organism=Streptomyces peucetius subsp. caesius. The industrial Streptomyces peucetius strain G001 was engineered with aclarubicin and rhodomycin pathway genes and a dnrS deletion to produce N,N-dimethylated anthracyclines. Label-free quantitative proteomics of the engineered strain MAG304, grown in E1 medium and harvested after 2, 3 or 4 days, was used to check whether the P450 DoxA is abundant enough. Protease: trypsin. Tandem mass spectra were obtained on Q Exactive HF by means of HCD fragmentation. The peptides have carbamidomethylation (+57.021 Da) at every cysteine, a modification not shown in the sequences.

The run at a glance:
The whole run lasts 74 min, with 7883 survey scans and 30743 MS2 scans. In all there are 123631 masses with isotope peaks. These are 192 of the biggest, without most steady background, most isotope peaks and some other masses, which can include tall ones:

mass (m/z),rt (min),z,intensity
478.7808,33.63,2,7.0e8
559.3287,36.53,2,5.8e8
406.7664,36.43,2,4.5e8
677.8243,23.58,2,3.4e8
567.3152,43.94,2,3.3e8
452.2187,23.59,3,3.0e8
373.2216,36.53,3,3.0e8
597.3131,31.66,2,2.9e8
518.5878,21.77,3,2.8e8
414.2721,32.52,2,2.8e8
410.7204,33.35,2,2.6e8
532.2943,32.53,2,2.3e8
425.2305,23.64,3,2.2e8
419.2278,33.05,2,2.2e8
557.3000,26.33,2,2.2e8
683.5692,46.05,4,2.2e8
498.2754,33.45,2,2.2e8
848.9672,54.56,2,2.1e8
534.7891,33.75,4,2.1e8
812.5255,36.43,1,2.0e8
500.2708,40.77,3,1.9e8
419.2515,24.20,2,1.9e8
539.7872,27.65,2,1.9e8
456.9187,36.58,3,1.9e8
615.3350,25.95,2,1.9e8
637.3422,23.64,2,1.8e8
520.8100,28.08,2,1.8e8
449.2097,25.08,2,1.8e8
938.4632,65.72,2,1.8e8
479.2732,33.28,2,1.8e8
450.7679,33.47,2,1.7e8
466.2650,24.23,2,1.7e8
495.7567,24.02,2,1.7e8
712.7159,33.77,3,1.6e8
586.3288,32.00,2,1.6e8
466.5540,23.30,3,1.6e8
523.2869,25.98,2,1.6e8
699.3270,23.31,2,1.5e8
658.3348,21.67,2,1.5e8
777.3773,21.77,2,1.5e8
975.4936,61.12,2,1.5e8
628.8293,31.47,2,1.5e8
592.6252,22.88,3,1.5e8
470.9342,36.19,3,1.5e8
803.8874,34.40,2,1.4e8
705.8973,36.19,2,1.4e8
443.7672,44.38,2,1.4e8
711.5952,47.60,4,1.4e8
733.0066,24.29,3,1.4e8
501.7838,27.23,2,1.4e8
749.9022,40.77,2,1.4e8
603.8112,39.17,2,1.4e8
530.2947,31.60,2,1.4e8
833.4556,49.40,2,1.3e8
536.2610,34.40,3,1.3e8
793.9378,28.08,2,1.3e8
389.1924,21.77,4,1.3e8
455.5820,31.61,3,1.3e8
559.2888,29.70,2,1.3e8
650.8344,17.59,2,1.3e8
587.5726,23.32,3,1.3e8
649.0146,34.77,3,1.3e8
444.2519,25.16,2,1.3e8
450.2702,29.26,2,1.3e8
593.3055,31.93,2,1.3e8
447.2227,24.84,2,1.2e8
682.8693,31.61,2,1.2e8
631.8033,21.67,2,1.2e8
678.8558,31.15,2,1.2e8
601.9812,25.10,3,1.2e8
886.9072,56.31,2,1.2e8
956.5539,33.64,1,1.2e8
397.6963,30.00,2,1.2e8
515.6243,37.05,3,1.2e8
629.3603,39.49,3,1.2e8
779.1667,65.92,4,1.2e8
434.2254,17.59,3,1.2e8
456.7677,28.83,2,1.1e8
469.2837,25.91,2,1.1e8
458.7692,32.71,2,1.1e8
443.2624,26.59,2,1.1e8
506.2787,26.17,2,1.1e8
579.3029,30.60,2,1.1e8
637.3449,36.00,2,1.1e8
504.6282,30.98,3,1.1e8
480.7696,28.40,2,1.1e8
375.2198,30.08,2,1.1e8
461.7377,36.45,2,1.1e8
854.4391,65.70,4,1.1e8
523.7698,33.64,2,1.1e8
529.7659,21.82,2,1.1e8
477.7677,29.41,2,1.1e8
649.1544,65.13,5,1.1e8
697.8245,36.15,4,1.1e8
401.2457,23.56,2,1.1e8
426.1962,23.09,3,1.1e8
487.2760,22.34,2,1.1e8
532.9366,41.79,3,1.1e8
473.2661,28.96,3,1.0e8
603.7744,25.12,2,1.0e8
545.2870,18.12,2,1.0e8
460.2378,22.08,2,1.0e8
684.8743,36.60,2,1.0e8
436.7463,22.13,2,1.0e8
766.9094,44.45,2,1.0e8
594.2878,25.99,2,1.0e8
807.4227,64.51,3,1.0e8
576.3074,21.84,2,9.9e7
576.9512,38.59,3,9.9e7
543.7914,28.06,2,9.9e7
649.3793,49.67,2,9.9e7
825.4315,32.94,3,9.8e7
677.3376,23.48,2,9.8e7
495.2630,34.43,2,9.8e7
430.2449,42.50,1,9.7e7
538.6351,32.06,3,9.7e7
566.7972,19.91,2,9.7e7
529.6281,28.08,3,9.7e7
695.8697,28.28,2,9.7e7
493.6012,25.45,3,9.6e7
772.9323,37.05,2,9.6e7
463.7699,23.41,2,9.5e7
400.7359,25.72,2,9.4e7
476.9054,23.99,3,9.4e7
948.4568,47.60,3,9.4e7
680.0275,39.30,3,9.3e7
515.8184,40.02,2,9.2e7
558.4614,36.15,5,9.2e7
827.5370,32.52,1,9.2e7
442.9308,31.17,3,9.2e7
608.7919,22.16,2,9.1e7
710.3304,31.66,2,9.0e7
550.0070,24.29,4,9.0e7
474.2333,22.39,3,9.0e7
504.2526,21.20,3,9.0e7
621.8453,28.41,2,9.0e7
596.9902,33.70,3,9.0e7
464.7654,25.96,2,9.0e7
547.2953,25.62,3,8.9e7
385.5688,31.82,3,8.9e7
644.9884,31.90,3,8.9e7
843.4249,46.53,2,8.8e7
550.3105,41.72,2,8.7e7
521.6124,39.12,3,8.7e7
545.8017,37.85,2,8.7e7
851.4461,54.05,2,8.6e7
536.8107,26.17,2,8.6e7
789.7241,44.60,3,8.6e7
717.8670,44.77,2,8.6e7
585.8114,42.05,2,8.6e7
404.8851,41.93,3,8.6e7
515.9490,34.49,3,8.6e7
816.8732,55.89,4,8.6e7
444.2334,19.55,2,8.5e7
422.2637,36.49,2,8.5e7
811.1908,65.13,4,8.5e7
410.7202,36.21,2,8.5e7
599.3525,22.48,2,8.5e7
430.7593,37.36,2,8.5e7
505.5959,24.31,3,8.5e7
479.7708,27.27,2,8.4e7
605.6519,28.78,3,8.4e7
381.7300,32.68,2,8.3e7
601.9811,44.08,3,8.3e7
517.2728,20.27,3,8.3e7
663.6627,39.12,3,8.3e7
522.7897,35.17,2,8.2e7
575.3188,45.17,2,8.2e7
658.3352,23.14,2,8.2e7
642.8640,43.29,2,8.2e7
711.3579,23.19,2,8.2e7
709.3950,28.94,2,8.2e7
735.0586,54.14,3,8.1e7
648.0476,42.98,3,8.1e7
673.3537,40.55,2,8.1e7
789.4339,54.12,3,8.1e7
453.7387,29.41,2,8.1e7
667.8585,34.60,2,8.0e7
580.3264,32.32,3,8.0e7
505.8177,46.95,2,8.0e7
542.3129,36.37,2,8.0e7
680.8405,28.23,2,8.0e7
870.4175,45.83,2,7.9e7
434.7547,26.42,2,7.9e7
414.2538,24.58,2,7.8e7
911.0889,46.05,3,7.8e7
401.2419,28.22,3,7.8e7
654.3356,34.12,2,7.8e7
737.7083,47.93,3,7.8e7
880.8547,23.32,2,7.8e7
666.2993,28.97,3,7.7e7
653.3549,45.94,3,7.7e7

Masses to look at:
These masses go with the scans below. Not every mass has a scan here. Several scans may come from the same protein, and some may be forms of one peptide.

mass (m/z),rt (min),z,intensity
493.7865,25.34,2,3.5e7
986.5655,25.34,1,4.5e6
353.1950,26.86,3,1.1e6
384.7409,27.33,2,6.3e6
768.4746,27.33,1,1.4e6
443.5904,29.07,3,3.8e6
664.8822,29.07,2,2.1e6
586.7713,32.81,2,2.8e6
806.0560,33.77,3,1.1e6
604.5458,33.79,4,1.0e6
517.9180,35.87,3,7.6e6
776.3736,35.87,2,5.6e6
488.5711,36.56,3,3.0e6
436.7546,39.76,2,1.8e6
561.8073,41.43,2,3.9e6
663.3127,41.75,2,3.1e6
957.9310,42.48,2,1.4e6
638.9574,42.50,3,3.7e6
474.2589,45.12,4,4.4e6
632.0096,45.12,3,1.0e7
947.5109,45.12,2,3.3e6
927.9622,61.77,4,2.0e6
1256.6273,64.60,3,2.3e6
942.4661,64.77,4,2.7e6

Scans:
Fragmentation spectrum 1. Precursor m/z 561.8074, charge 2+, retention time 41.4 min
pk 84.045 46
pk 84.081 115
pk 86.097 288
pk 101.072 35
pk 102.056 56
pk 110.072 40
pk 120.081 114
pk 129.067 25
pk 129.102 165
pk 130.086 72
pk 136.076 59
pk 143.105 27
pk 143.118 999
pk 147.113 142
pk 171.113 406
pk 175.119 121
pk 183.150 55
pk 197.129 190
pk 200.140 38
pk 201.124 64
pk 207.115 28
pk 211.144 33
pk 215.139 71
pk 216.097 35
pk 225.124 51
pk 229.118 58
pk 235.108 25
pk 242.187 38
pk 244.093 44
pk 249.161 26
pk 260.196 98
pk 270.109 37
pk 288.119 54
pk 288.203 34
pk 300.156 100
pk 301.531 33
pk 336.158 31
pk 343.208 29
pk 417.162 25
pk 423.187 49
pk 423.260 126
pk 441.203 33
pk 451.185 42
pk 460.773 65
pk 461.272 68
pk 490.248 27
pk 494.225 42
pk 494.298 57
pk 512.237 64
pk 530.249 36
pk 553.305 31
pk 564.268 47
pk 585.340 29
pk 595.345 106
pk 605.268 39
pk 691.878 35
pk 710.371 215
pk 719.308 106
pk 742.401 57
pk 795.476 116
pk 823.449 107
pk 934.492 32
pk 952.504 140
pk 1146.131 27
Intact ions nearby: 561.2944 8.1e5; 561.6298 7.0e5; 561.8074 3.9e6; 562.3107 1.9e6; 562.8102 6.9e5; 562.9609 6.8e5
Annotation:
y_1	147.113
y_2	260.196
y_3	423.260
y_4	494.298
y_5	595.345
y_6	710.371
y_7	823.449
y_8	952.504
b_2	171.113
b_3	300.156
y_1-H2O	129.102
y_1-NH3	130.086
y_2-H2O	242.187
y_8-H2O	934.492
a_2	143.118
VE-CO internal	201.124
VE internal	229.118
AY internal	235.108
DTA-H2O internal	270.109
DTA internal	288.119
TAY internal	336.158
DTAY internal	451.185
E-H2O immonium	84.045
K-NH3 immonium	84.081
L/I immonium	86.097
E immonium	102.056
Y immonium	136.076
Best candidate: AVEIDTAYLK
P(correct): 0.99
Protein: Probable allantoicase (alc, A0ABY6IEF8)
Another precursor seems to contribute: RFDADNPAPLIEAPR, 3+, precursor 561.30. Ions: y_1 175.119, y_3 343.208, y_5 585.340, b_5 605.268, b_6 719.308, y_7 795.476

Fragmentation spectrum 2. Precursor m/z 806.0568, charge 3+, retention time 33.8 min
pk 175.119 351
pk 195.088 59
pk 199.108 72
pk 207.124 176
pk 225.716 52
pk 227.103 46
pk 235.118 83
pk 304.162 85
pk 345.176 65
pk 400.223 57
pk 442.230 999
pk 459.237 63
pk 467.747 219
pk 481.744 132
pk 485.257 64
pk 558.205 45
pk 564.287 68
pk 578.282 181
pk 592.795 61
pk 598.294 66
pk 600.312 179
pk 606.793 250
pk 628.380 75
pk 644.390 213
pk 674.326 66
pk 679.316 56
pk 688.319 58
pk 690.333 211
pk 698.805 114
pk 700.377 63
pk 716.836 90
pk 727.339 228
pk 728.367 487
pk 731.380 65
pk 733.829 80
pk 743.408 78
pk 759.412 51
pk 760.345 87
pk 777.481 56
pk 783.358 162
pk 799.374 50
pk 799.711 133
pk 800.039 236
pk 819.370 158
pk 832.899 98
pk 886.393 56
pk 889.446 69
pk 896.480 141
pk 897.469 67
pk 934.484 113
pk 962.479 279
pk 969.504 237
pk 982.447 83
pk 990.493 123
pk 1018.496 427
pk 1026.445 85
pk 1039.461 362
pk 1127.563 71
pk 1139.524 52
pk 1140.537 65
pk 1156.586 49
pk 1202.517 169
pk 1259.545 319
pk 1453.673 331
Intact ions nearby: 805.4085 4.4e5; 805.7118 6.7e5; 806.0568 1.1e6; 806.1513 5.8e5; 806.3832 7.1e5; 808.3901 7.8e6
Annotation:
y_1	175.119
y_5	644.390
y_6	759.412
y_7	896.480
y_9	1140.537
y_12	1453.673
y_12++	727.339
b_4	400.223
b_6	600.312
b_7	728.367
b_9	962.479
b_9++	481.744
b_14++	760.345
b_16++	886.393
a_7	700.377
a_9	934.484
parent-H2O+++	799.711
parent-NH3+++	800.039
PTDED internal	558.205
Best candidate: RGVSAEQPHPTDEDHDWALVR isolated at M+1
P(correct): 0.90
Protein: Probable allantoicase (alc, A0ABY6IEF8)

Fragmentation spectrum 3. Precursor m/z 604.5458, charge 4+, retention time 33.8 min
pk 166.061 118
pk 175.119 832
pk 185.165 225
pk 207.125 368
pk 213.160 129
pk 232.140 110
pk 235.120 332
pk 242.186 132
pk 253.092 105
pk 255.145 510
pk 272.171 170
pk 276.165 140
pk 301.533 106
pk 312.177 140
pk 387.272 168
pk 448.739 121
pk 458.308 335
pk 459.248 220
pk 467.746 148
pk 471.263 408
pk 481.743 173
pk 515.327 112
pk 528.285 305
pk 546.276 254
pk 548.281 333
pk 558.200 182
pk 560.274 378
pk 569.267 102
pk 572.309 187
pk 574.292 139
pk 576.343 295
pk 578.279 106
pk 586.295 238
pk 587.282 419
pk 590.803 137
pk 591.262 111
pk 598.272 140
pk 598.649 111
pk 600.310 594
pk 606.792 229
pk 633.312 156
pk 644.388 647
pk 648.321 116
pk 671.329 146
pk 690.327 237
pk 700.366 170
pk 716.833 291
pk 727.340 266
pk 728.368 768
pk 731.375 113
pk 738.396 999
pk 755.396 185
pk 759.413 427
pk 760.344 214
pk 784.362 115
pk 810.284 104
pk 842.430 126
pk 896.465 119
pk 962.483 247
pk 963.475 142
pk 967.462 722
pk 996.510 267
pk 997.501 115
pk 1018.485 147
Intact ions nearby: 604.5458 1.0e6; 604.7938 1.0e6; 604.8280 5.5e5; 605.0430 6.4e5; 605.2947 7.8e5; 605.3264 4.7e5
Annotation:
y_1	175.119
y_3	387.272
y_4	458.308
y_5	644.388
y_6	759.413
y_7	896.465
y_7++	448.739
y_12++	727.340
b_5	471.263
b_6	600.310
b_7	728.368
b_9	962.483
b_9++	481.743
b_14++	760.344
b_16+++	591.262
PTDED internal	558.200
Best candidate: RGVSAEQPHPTDEDHDWALVR
P(correct): 0.99
Protein: Probable allantoicase (alc, A0ABY6IEF8)

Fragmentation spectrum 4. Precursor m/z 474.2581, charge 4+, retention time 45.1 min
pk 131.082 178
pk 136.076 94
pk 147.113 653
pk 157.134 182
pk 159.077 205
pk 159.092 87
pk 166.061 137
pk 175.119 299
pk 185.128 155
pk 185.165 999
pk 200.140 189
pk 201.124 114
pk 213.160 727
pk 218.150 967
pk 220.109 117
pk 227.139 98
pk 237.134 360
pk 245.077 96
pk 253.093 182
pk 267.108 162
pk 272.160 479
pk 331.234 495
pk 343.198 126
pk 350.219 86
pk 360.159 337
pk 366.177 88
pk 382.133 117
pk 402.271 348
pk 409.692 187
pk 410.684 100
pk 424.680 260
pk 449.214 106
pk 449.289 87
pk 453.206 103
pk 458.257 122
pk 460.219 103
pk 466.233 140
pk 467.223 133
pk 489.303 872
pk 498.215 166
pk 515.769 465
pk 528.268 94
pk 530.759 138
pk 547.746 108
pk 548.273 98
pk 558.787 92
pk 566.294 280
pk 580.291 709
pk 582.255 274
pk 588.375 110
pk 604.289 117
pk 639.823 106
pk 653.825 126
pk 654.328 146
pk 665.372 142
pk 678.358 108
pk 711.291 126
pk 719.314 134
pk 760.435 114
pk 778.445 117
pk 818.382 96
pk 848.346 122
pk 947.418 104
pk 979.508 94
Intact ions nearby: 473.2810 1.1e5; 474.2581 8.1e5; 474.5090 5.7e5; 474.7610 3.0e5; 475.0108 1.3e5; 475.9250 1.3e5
Annotation:
y_1	147.113
y_2	218.150
y_3	331.234
y_4	402.271
y_5	489.303
y_6	588.375
y_9	979.508
y_10++	558.787
y_14+++	528.268
b_2	213.160
b_4	449.289
b_7	778.445
b_8++	458.257
b_9++	515.769
b_10++	580.291
b_11++	653.825
y_2-H2O	200.140
y_2-NH3	201.124
b_7-H2O	760.435
a_2	185.165
SA-CO internal	131.082
AL-CO internal	157.134
SA internal	159.077
AL internal	185.128
VH internal	237.134
DE internal	245.077
HD internal	253.093
HE internal	267.108
SAL internal	272.160
SALA internal	343.198
LVH internal	350.219
VHE internal	366.177
HDE internal	382.133
VHES internal	453.206
HESI internal	467.223
b_11++ M+1	654.328
Best candidate: VLVHESIHDEFVSALAK
P(correct): 0.99
Protein: Gamma-aminobutyraldehyde dehydrogenase (OGH68_26705, A0ABY6ICG6)

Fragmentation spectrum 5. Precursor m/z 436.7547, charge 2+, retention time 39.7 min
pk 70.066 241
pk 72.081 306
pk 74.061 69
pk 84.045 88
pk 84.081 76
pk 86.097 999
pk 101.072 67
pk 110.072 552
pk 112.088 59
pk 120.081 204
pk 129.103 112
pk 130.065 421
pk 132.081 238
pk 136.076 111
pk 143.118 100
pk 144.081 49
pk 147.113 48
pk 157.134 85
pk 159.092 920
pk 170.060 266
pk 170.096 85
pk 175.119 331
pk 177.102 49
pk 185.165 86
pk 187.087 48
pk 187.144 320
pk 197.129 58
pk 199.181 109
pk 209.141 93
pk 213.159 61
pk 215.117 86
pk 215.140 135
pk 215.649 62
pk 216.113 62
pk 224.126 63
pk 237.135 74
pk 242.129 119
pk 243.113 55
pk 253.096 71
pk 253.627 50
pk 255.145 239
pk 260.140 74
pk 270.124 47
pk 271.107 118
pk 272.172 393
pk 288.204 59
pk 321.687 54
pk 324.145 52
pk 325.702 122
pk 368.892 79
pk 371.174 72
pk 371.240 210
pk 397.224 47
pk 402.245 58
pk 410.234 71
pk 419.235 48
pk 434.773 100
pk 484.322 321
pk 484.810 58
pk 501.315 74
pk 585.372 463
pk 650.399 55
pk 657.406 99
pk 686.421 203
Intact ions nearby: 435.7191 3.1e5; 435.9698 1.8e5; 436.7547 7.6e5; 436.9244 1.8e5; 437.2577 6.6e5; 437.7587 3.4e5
Annotation:
y_1	175.119
y_2	272.172
y_3	371.240
y_4	484.322
y_5	585.372
y_6	686.421
y_2-NH3	255.145
b_2-H2O	270.124
b_3-H2O	371.174
a_2	260.140
LV-CO internal	185.165
TL-CO internal	187.144
VP internal	197.129
LV internal	213.159
TL internal	215.140
P immonium	70.066
V immonium	72.081
T immonium	74.061
L/I immonium	86.097
R-NH3 immonium	112.088
W immonium	159.092
Best candidate: WTTLVPR
P(correct): 0.99
Protein: Probable allantoicase (alc, A0ABY6IEF8)

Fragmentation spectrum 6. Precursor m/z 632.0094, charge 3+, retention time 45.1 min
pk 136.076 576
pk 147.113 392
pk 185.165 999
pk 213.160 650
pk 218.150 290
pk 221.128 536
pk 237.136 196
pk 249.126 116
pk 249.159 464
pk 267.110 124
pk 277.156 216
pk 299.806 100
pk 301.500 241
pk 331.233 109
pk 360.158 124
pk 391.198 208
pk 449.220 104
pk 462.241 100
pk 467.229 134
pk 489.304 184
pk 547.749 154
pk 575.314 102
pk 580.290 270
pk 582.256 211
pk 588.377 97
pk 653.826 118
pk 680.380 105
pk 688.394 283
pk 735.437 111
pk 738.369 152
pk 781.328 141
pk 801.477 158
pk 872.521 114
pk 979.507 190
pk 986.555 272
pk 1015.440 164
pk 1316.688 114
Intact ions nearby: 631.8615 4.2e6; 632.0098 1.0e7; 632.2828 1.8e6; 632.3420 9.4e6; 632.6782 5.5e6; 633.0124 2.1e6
Same neutral mass as scan 4, at another charge and at about the same time. The peaks in common include that scan's b_10++, b_11++, y_1, y_2, y_3, y_5, y_6 and y_9.
Annotation:
y_1	147.113
y_2	218.150
y_3	331.233
y_5	489.304
y_6	588.377
y_7	735.437
y_9	979.507
y_12	1316.688
b_2	213.160
b_10++	580.290
b_11++	653.826
a_2	185.165
VH internal	237.136
HE internal	267.110
HESI internal	467.229
Best candidate: VLVHESIHDEFVSALAK
P(correct): 0.99
Protein: Gamma-aminobutyraldehyde dehydrogenase (OGH68_26705, A0ABY6ICG6)
Another precursor seems to contribute: IYNALLQAAASK, 2+, precursor 631.86. Ions: b_2 277.156, b_3 391.198, y_6 575.314, y_7 688.394, y_9 872.521

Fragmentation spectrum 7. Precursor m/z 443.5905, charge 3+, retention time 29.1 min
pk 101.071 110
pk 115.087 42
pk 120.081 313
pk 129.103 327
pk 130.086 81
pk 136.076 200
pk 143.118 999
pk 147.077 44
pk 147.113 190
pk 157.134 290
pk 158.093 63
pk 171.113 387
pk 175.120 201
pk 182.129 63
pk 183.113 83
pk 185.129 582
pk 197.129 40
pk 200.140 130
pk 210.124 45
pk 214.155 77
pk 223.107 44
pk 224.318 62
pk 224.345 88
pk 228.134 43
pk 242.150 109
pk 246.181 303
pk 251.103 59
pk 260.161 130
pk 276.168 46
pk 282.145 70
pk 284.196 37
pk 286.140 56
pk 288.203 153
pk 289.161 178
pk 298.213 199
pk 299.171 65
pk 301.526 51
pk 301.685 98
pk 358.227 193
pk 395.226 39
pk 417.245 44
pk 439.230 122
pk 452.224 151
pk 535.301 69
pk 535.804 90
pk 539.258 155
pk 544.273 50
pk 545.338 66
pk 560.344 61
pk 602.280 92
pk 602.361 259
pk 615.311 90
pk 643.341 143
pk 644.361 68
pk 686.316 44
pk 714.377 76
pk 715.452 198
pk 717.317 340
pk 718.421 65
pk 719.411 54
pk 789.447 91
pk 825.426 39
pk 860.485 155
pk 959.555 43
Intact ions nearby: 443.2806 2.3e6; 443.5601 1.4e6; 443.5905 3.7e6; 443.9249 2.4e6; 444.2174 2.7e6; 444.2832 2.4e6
Annotation:
y_1	147.113
y_2	246.181
y_5	560.344
y_8	789.447
y_8++	395.226
y_9	860.485
y_10	959.555
b_3	242.150
y_1-H2O	129.103
y_1-NH3	130.086
y_11-H2O++	535.301
a_2	101.071
a_3	214.155
y_11-H2O++ M+1	535.804
Best candidate: AGIQVAASAAKDVK
P(correct): 0.99
Protein: Gamma-aminobutyraldehyde dehydrogenase (OGH68_26705, A0ABY6ICG6)

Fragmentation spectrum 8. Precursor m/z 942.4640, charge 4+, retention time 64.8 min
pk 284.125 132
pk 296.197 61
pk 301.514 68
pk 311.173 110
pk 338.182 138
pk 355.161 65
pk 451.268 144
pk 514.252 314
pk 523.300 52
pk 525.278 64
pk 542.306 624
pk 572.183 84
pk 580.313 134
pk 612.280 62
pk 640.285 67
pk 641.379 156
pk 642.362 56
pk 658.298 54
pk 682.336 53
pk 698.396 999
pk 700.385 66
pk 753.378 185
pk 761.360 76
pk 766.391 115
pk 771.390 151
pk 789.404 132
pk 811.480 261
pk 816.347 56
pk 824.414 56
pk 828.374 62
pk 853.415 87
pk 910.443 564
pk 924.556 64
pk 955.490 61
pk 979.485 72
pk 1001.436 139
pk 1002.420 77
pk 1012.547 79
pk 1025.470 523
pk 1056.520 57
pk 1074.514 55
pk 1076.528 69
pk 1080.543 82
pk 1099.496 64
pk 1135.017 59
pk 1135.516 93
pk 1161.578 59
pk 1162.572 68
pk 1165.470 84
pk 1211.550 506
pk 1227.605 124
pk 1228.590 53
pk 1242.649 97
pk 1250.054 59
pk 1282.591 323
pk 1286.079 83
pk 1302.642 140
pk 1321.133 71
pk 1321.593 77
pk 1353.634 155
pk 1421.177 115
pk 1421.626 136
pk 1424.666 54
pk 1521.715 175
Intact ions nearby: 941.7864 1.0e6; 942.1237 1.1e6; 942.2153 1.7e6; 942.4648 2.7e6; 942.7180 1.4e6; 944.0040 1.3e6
Annotation:
y_5	523.300
y_18++	1012.547
y_3-NH3	338.182
Best candidate: TGAPDDEDVLYGPLNNAN(deam)QLDQVTGFIDRLPAHAK isolated at M+1
P(correct): 0.25
Not ruled out: TGAPDDEDVLYGPLN(deam)NANQLDQVTGFIDRLPAHAK isolated at M+1 (prob. 0.10); TGAPDDEDVLYGPLNN(deam)ANQLDQVTGFIDRLPAHAK isolated at M+1 (prob. 0.10); TGAPDDEDVLYGPLNNANQLDQ(deam)VTGFIDRLPAHAK isolated at M+1 (prob. 0.05)
Protein: Gamma-aminobutyraldehyde dehydrogenase (OGH68_26705, A0ABY6ICG6), if the peptide is right

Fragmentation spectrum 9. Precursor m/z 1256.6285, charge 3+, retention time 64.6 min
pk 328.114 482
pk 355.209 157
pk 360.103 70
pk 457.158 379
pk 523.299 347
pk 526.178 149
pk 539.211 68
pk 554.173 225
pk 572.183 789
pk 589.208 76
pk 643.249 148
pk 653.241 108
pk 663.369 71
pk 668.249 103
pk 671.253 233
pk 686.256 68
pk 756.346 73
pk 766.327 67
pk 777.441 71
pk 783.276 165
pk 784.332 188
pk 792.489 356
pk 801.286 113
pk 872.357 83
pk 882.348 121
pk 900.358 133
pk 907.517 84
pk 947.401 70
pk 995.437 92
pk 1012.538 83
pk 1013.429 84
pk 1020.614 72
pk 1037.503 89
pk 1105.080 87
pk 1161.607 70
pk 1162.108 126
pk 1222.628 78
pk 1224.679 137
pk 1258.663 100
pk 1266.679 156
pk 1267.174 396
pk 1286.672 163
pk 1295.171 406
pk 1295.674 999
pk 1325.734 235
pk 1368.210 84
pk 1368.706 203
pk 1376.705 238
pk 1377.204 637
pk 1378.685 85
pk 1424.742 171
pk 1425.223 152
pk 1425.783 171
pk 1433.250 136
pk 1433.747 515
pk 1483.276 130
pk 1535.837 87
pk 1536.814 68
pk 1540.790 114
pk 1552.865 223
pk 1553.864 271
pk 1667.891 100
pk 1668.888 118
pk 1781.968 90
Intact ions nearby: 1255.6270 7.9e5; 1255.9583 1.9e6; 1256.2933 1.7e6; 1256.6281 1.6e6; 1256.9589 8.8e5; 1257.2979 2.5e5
Annotation:
y_3	355.209
y_5	523.299
y_7	792.489
y_8	907.517
y_9	1020.614
y_11	1224.679
y_12	1325.734
y_12++	663.369
y_14	1552.865
y_15	1667.891
y_18++	1012.538
y_20++	1105.080
y_21++	1162.108
y_23++	1267.174
y_24++	1295.674
y_25++	1377.204
y_26++	1433.747
y_27++	1483.276
y_28++	1540.790
b_7	686.256
b_8	801.286
b_9	900.358
b_10	1013.429
y_14-NH3	1535.837
y_23-NH3++	1258.663
y_24-H2O++	1286.672
y_25-H2O++	1368.210
y_25-NH3++	1368.706
y_26-H2O++	1424.742
y_26-NH3++	1425.223
b_6-H2O	539.211
b_7-H2O	668.249
b_8-H2O	783.276
b_9-H2O	882.348
b_10-H2O	995.437
PDD internal	328.114
DDE internal	360.103
PDDE internal	457.158
PDDED internal	572.183
PDDEDV internal	671.253
y_14 M+1	1553.864
y_15 M+1	1668.888
Best candidate: TGAPDDEDVLYGPLNNAN(deam)QLDQVTGFIDRLPAHAK isolated at M+2
P(correct): 0.55
Not ruled out: TGAPDDEDVLYGPLNNANQ(deam)LDQVTGFIDRLPAHAK isolated at M+2 (prob. 0.15); TGAPDDEDVLYGPLNN(deam)ANQLDQVTGFIDRLPAHAK isolated at M+2 (prob. 0.10); TGAPDDEDVLYGPLNNANQLDQ(deam)VTGFIDRLPAHAK isolated at M+2 (prob. 0.05)
Protein: Gamma-aminobutyraldehyde dehydrogenase (OGH68_26705, A0ABY6ICG6)

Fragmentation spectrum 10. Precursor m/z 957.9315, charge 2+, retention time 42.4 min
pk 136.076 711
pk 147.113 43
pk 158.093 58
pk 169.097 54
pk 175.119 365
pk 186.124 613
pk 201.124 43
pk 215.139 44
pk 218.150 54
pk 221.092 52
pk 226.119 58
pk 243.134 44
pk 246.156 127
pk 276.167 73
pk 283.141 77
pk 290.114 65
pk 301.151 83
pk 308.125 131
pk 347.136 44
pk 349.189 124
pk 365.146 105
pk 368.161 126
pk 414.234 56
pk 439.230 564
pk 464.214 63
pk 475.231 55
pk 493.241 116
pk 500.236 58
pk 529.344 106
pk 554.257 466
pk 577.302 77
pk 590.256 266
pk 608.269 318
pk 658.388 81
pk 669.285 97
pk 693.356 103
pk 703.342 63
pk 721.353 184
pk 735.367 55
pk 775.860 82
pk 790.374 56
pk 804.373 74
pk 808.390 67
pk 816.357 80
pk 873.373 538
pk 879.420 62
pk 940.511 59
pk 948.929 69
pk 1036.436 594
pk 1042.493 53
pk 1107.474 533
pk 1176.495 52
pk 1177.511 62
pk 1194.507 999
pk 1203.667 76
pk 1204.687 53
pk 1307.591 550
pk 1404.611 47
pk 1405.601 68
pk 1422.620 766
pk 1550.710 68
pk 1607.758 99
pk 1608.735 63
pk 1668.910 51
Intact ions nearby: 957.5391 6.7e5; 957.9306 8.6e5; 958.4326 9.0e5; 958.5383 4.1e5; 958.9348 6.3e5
Annotation:
y_1	175.119
y_2	276.167
y_3	439.230
y_4	554.257
y_5	669.285
y_6	816.357
y_7	873.373
y_8	1036.436
y_9	1107.474
y_10	1194.507
y_11	1307.591
y_12	1422.620
y_13	1550.710
y_13++	775.860
y_14++	804.373
b_3	308.125
b_4	365.146
b_5	493.241
b_6	608.269
b_7	721.353
b_8	808.390
b_9	879.420
b_10	1042.493
y_1-NH3	158.093
y_10-H2O	1176.495
y_12-H2O	1404.611
y_12-NH3	1405.601
b_3-H2O	290.114
b_4-H2O	347.136
b_5-H2O	475.231
b_6-H2O	590.256
b_7-H2O	703.342
b_8-H2O	790.374
a_7	693.356
parent-H2O++	948.929
GK internal	186.124
LS internal	201.124
GY internal	221.092
GKD internal	301.151
YGK internal	349.189
YGF internal	368.161
GKDL internal	414.234
YGKD internal	464.214
Y immonium	136.076
Best candidate: SGYGKDLSAYGFDDYTR
P(correct): 0.99
Protein: Gamma-aminobutyraldehyde dehydrogenase (OGH68_26705, A0ABY6ICG6)

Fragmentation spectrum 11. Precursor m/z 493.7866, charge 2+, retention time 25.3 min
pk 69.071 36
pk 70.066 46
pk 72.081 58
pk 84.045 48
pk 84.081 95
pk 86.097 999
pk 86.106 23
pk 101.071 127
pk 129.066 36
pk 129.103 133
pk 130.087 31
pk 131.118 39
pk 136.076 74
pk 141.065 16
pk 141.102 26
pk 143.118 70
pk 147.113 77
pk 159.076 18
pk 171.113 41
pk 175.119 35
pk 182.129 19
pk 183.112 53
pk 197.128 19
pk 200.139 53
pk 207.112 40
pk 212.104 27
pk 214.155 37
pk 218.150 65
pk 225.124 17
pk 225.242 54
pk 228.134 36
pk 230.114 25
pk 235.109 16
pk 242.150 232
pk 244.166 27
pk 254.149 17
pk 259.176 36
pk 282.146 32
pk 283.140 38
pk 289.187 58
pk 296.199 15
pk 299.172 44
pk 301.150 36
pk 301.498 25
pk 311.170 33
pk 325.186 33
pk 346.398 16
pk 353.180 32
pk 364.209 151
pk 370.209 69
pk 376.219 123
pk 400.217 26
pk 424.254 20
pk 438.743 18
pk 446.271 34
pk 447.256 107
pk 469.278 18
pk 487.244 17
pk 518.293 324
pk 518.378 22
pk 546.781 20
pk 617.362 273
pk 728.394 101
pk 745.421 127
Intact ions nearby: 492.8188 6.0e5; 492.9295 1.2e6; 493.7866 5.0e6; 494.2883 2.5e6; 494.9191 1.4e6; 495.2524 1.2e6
Relative to scan 7, the neutral mass is about 342.19 Da lighter. Shared peaks include scan 7's b_3 and y_1. Moved by the same mass: that scan's y_5 to 218.150 (y_2 here), y_8 to 447.256 (y_5 here), y_9 to 518.293 (y_6 here), y_10 to 617.362 (y_7 here).
Annotation:
y_1	147.113
y_2	218.150
y_3	289.187
y_4	376.219
y_5	447.256
y_6	518.293
y_7	617.362
y_8	745.421
b_2	129.066
b_3	242.150
b_4	370.209
b_5	469.278
y_1-H2O	129.103
y_1-NH3	130.087
y_2-H2O	200.139
y_8-NH3	728.394
y_8-H2O++	364.209
b_4-NH3	353.180
a_2	101.071
a_3	214.155
AS-H2O internal	141.065
GI-CO internal	143.118
AS internal	159.076
GI internal	171.113
AAS-H2O internal	212.104
QV internal	228.134
AAS internal	230.114
GIQ internal	299.172
AASA internal	301.150
V immonium	72.081
Q-NH3 immonium	84.045
K-NH3 immonium	84.081
L/I immonium	86.097
Best candidate: AGIQVAASAAK
P(correct): 0.99
Protein: Gamma-aminobutyraldehyde dehydrogenase (OGH68_26705, A0ABY6ICG6)

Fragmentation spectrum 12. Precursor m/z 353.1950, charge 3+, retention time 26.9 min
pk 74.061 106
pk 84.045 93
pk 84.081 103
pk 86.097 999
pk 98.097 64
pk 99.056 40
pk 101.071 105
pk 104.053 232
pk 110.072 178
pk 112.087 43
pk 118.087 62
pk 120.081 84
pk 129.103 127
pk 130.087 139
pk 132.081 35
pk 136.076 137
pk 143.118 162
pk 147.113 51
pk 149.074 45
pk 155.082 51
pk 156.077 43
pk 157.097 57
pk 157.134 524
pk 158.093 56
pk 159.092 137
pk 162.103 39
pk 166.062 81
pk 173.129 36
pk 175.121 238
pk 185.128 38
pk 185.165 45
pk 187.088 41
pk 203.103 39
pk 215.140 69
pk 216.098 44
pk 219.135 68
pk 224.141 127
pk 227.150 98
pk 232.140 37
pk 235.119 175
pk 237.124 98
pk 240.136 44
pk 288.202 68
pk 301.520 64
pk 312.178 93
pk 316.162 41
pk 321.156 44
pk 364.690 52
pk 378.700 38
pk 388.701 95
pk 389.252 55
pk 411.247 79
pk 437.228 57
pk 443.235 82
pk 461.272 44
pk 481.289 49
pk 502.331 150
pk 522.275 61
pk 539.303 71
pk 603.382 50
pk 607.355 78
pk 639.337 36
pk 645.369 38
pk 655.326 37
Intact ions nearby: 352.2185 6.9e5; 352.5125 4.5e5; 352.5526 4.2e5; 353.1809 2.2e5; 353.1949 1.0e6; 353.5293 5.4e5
Annotation: -
Best candidate: none found

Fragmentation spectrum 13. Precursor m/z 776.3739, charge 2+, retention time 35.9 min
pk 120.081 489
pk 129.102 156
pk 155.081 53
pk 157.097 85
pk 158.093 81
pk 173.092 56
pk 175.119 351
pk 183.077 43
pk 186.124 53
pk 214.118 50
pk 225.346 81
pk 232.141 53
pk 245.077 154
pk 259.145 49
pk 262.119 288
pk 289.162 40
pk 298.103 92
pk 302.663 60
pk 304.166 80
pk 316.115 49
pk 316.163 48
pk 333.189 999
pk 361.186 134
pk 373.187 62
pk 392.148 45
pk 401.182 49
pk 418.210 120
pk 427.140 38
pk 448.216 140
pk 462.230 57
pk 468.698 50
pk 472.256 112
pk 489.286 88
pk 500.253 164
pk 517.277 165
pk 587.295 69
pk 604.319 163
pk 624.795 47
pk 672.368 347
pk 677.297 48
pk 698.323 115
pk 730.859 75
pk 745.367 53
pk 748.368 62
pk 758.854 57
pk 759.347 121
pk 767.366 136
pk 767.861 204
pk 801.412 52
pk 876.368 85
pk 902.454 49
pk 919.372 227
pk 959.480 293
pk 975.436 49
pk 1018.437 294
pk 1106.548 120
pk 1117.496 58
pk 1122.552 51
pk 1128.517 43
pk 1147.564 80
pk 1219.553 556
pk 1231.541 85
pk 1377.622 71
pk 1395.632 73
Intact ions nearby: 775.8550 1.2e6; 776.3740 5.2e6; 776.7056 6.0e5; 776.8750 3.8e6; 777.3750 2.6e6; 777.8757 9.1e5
Annotation:
y_1	175.119
y_2	232.141
y_3	333.189
y_4	448.216
y_5	604.319
y_8++	468.698
y_11++	624.795
y_12	1395.632
y_12++	698.323
b_2	157.097
b_3	304.166
b_4	418.210
b_5	517.277
b_11	1219.553
b_13	1377.622
y_1-NH3	158.093
y_3-NH3	316.163
y_5-NH3	587.295
y_8-NH3	919.372
y_9-NH3	1018.437
y_11-NH3	1231.541
b_4-NH3	401.182
b_5-NH3	500.253
b_7-NH3	759.347
a_2	129.102
parent-H2O++	767.366
parent-NH3++	767.861
NV-CO internal	186.124
NV internal	214.118
FN internal	262.119
VFN internal	361.186
F immonium	120.081
Best candidate: GVFNVVCGDRDTGR
P(correct): 0.99
Protein: Gamma-aminobutyraldehyde dehydrogenase (OGH68_26705, A0ABY6ICG6)

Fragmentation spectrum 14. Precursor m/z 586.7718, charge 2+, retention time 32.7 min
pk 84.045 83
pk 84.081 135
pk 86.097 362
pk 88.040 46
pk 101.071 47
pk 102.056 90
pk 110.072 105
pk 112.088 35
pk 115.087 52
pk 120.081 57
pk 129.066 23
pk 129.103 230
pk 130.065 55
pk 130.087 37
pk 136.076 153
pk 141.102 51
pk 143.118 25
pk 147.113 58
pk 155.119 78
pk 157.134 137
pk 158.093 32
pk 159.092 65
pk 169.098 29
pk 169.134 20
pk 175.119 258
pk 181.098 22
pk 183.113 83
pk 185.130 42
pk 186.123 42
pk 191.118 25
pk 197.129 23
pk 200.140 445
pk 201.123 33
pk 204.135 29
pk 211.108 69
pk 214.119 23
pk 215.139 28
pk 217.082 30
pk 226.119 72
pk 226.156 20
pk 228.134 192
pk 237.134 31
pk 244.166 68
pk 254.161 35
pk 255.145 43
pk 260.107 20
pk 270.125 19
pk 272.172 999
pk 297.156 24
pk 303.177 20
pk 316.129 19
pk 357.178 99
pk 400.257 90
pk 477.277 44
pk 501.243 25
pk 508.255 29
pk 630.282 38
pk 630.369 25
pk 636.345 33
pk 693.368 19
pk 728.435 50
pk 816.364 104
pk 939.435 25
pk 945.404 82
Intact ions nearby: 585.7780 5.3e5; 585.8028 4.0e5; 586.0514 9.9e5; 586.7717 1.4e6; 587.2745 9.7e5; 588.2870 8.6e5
Annotation:
y_1	175.119
y_2	272.172
y_4	501.243
y_5	630.282
y_6	816.364
y_7	945.404
b_2	228.134
b_3	357.178
y_1-NH3	158.093
y_2-H2O	254.161
y_2-NH3	255.145
b_2-NH3	211.108
a_2	200.140
EW internal	316.129
E-H2O immonium	84.045
L/I immonium	86.097
D immonium	88.040
E immonium	102.056
R-NH3 immonium	112.088
W immonium	159.092
Best candidate: NLEWENDPR
P(correct): 0.99

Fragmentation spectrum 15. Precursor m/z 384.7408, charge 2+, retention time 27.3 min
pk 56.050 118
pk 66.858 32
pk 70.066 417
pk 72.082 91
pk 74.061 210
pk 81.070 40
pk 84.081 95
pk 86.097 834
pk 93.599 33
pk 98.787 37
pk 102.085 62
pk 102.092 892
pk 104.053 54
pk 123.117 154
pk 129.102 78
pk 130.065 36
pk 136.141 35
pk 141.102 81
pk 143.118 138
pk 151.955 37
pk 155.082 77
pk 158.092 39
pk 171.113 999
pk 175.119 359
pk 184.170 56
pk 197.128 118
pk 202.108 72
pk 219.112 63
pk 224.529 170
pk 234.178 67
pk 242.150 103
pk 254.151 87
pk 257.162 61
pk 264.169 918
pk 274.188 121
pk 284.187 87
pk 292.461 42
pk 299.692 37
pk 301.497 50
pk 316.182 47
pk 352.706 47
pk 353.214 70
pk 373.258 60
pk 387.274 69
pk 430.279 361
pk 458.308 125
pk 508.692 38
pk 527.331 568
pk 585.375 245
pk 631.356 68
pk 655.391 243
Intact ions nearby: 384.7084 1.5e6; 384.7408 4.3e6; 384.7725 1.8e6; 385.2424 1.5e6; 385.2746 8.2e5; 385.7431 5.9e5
Annotation:
y_1	175.119
y_2	274.188
y_3	373.258
y_4	430.279
y_5	527.331
y_5++	264.169
y_7	655.391
b_2	171.113
b_3	242.150
y_1-NH3	158.092
y_2-NH3	257.162
a_2	143.118
PG internal	155.082
PGV internal	254.151
P immonium	70.066
V immonium	72.082
L/I immonium	86.097
Best candidate: LGAPGVVR
P(correct): 0.99
Protein: Probable allantoicase (alc, A0ABY6IEF8)

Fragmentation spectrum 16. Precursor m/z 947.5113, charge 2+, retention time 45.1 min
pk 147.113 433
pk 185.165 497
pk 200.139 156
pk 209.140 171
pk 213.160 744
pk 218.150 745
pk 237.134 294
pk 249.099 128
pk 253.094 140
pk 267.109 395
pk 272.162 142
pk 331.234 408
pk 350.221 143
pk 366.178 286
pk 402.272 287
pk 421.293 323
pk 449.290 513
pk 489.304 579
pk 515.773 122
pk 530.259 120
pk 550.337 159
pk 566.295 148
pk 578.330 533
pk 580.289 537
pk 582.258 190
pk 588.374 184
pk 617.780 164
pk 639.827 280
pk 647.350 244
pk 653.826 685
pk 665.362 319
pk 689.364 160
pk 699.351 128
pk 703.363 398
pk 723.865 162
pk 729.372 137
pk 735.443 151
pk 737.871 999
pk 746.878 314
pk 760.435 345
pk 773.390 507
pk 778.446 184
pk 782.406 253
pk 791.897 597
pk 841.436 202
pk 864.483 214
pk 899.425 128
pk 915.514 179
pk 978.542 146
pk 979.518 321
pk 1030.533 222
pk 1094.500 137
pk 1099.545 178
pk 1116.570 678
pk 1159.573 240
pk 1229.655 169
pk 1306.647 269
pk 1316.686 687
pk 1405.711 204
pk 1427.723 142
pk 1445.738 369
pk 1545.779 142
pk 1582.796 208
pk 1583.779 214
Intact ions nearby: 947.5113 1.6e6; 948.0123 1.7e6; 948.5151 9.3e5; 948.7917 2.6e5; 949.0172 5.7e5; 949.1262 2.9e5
The same neutral mass as scan 6, in a different charge state and at about the same time. The peaks in common include that scan's y_1, y_2, y_3, y_5, y_6, y_7, y_9 and y_12.
Annotation:
y_1	147.113
y_2	218.150
y_3	331.234
y_4	402.272
y_5	489.304
y_6	588.374
y_7	735.443
y_8	864.483
y_9	979.518
y_10	1116.570
y_11	1229.655
y_12	1316.686
y_13	1445.738
y_14	1582.796
y_14++	791.897
y_15++	841.436
b_2	213.160
b_4	449.290
b_5	578.330
b_6	665.362
b_7	778.446
b_8	915.514
b_9	1030.533
b_9++	515.773
b_10	1159.573
b_10++	580.289
b_11	1306.647
b_11++	653.826
b_12	1405.711
b_12++	703.363
b_13++	746.878
y_2-H2O	200.139
y_10-NH3	1099.545
y_13-H2O	1427.723
b_6-H2O	647.350
b_7-H2O	760.435
b_13-H2O++	737.871
b_14-H2O	1545.779
b_14-H2O++	773.390
a_2	185.165
a_4	421.293
a_5	550.337
VH-CO internal	209.140
VH internal	237.134
HE-H2O internal	249.099
HD internal	253.094
HE internal	267.109
SAL internal	272.162
LVH internal	350.221
VHE internal	366.178
Best candidate: VLVHESIHDEFVSALAK
P(correct): 0.99
Protein: Gamma-aminobutyraldehyde dehydrogenase (OGH68_26705, A0ABY6ICG6)

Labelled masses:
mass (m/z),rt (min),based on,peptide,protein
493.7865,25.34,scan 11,AGIQVAASAAK,Gamma-aminobutyraldehyde dehydrogenase (A0ABY6ICG6)
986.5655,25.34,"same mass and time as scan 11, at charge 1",AGIQVAASAAK,Gamma-aminobutyraldehyde dehydrogenase (A0ABY6ICG6)
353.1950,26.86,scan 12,unassigned,-
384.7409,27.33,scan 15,LGAPGVVR,alc
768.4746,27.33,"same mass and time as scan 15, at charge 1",LGAPGVVR,alc
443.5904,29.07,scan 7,AGIQVAASAAKDVK,Gamma-aminobutyraldehyde dehydrogenase (A0ABY6ICG6)
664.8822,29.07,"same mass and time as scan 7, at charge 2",AGIQVAASAAKDVK,Gamma-aminobutyraldehyde dehydrogenase (A0ABY6ICG6)
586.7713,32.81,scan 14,NLEWENDPR,-
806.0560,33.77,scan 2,RGVSAEQPHPTDEDHDWALVR isolated at M+1,alc
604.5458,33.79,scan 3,RGVSAEQPHPTDEDHDWALVR,alc
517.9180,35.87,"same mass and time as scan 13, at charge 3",GVFNVVCGDRDTGR,Gamma-aminobutyraldehyde dehydrogenase (A0ABY6ICG6)
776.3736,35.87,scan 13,GVFNVVCGDRDTGR,Gamma-aminobutyraldehyde dehydrogenase (A0ABY6ICG6)
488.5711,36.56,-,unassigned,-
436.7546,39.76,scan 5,WTTLVPR,alc
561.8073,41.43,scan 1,AVEIDTAYLK,alc
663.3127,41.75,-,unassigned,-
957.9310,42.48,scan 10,SGYGKDLSAYGFDDYTR,Gamma-aminobutyraldehyde dehydrogenase (A0ABY6ICG6)
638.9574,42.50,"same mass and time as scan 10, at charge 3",SGYGKDLSAYGFDDYTR,Gamma-aminobutyraldehyde dehydrogenase (A0ABY6ICG6)
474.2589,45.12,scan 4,VLVHESIHDEFVSALAK,Gamma-aminobutyraldehyde dehydrogenase (A0ABY6ICG6)
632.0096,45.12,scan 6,VLVHESIHDEFVSALAK,Gamma-aminobutyraldehyde dehydrogenase (A0ABY6ICG6)
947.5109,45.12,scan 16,VLVHESIHDEFVSALAK,Gamma-aminobutyraldehyde dehydrogenase (A0ABY6ICG6)
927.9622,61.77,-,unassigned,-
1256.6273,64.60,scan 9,TGAPDDEDVLYGPLNNAN(deam)QLDQVTGFIDRLPAHAK isolated at M+2 (uncertain),Gamma-aminobutyraldehyde dehydrogenase (A0ABY6ICG6)
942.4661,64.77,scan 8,TGAPDDEDVLYGPLNNAN(deam)QLDQVTGFIDRLPAHAK isolated at M+1 (only a guess),"Gamma-aminobutyraldehyde dehydrogenase (A0ABY6ICG6), if the peptide is right"

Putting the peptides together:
- Scans 1, 2, 3, 5 and 15: 4 peptides of Probable allantoicase (alc, A0ABY6IEF8). These scans cover residues 93-121, 161-167 and 284-293 of its 377 residues.
- Scans 4, 6, 7, 9, 10, 11, 13 and 16: 6 peptides of Gamma-aminobutyraldehyde dehydrogenase (OGH68_26705, A0ABY6ICG6). These scans cover residues 201-214, 233-246, 291-307, 314-348 and 453-469 of its 479 residues. Scan 8 may belong here too.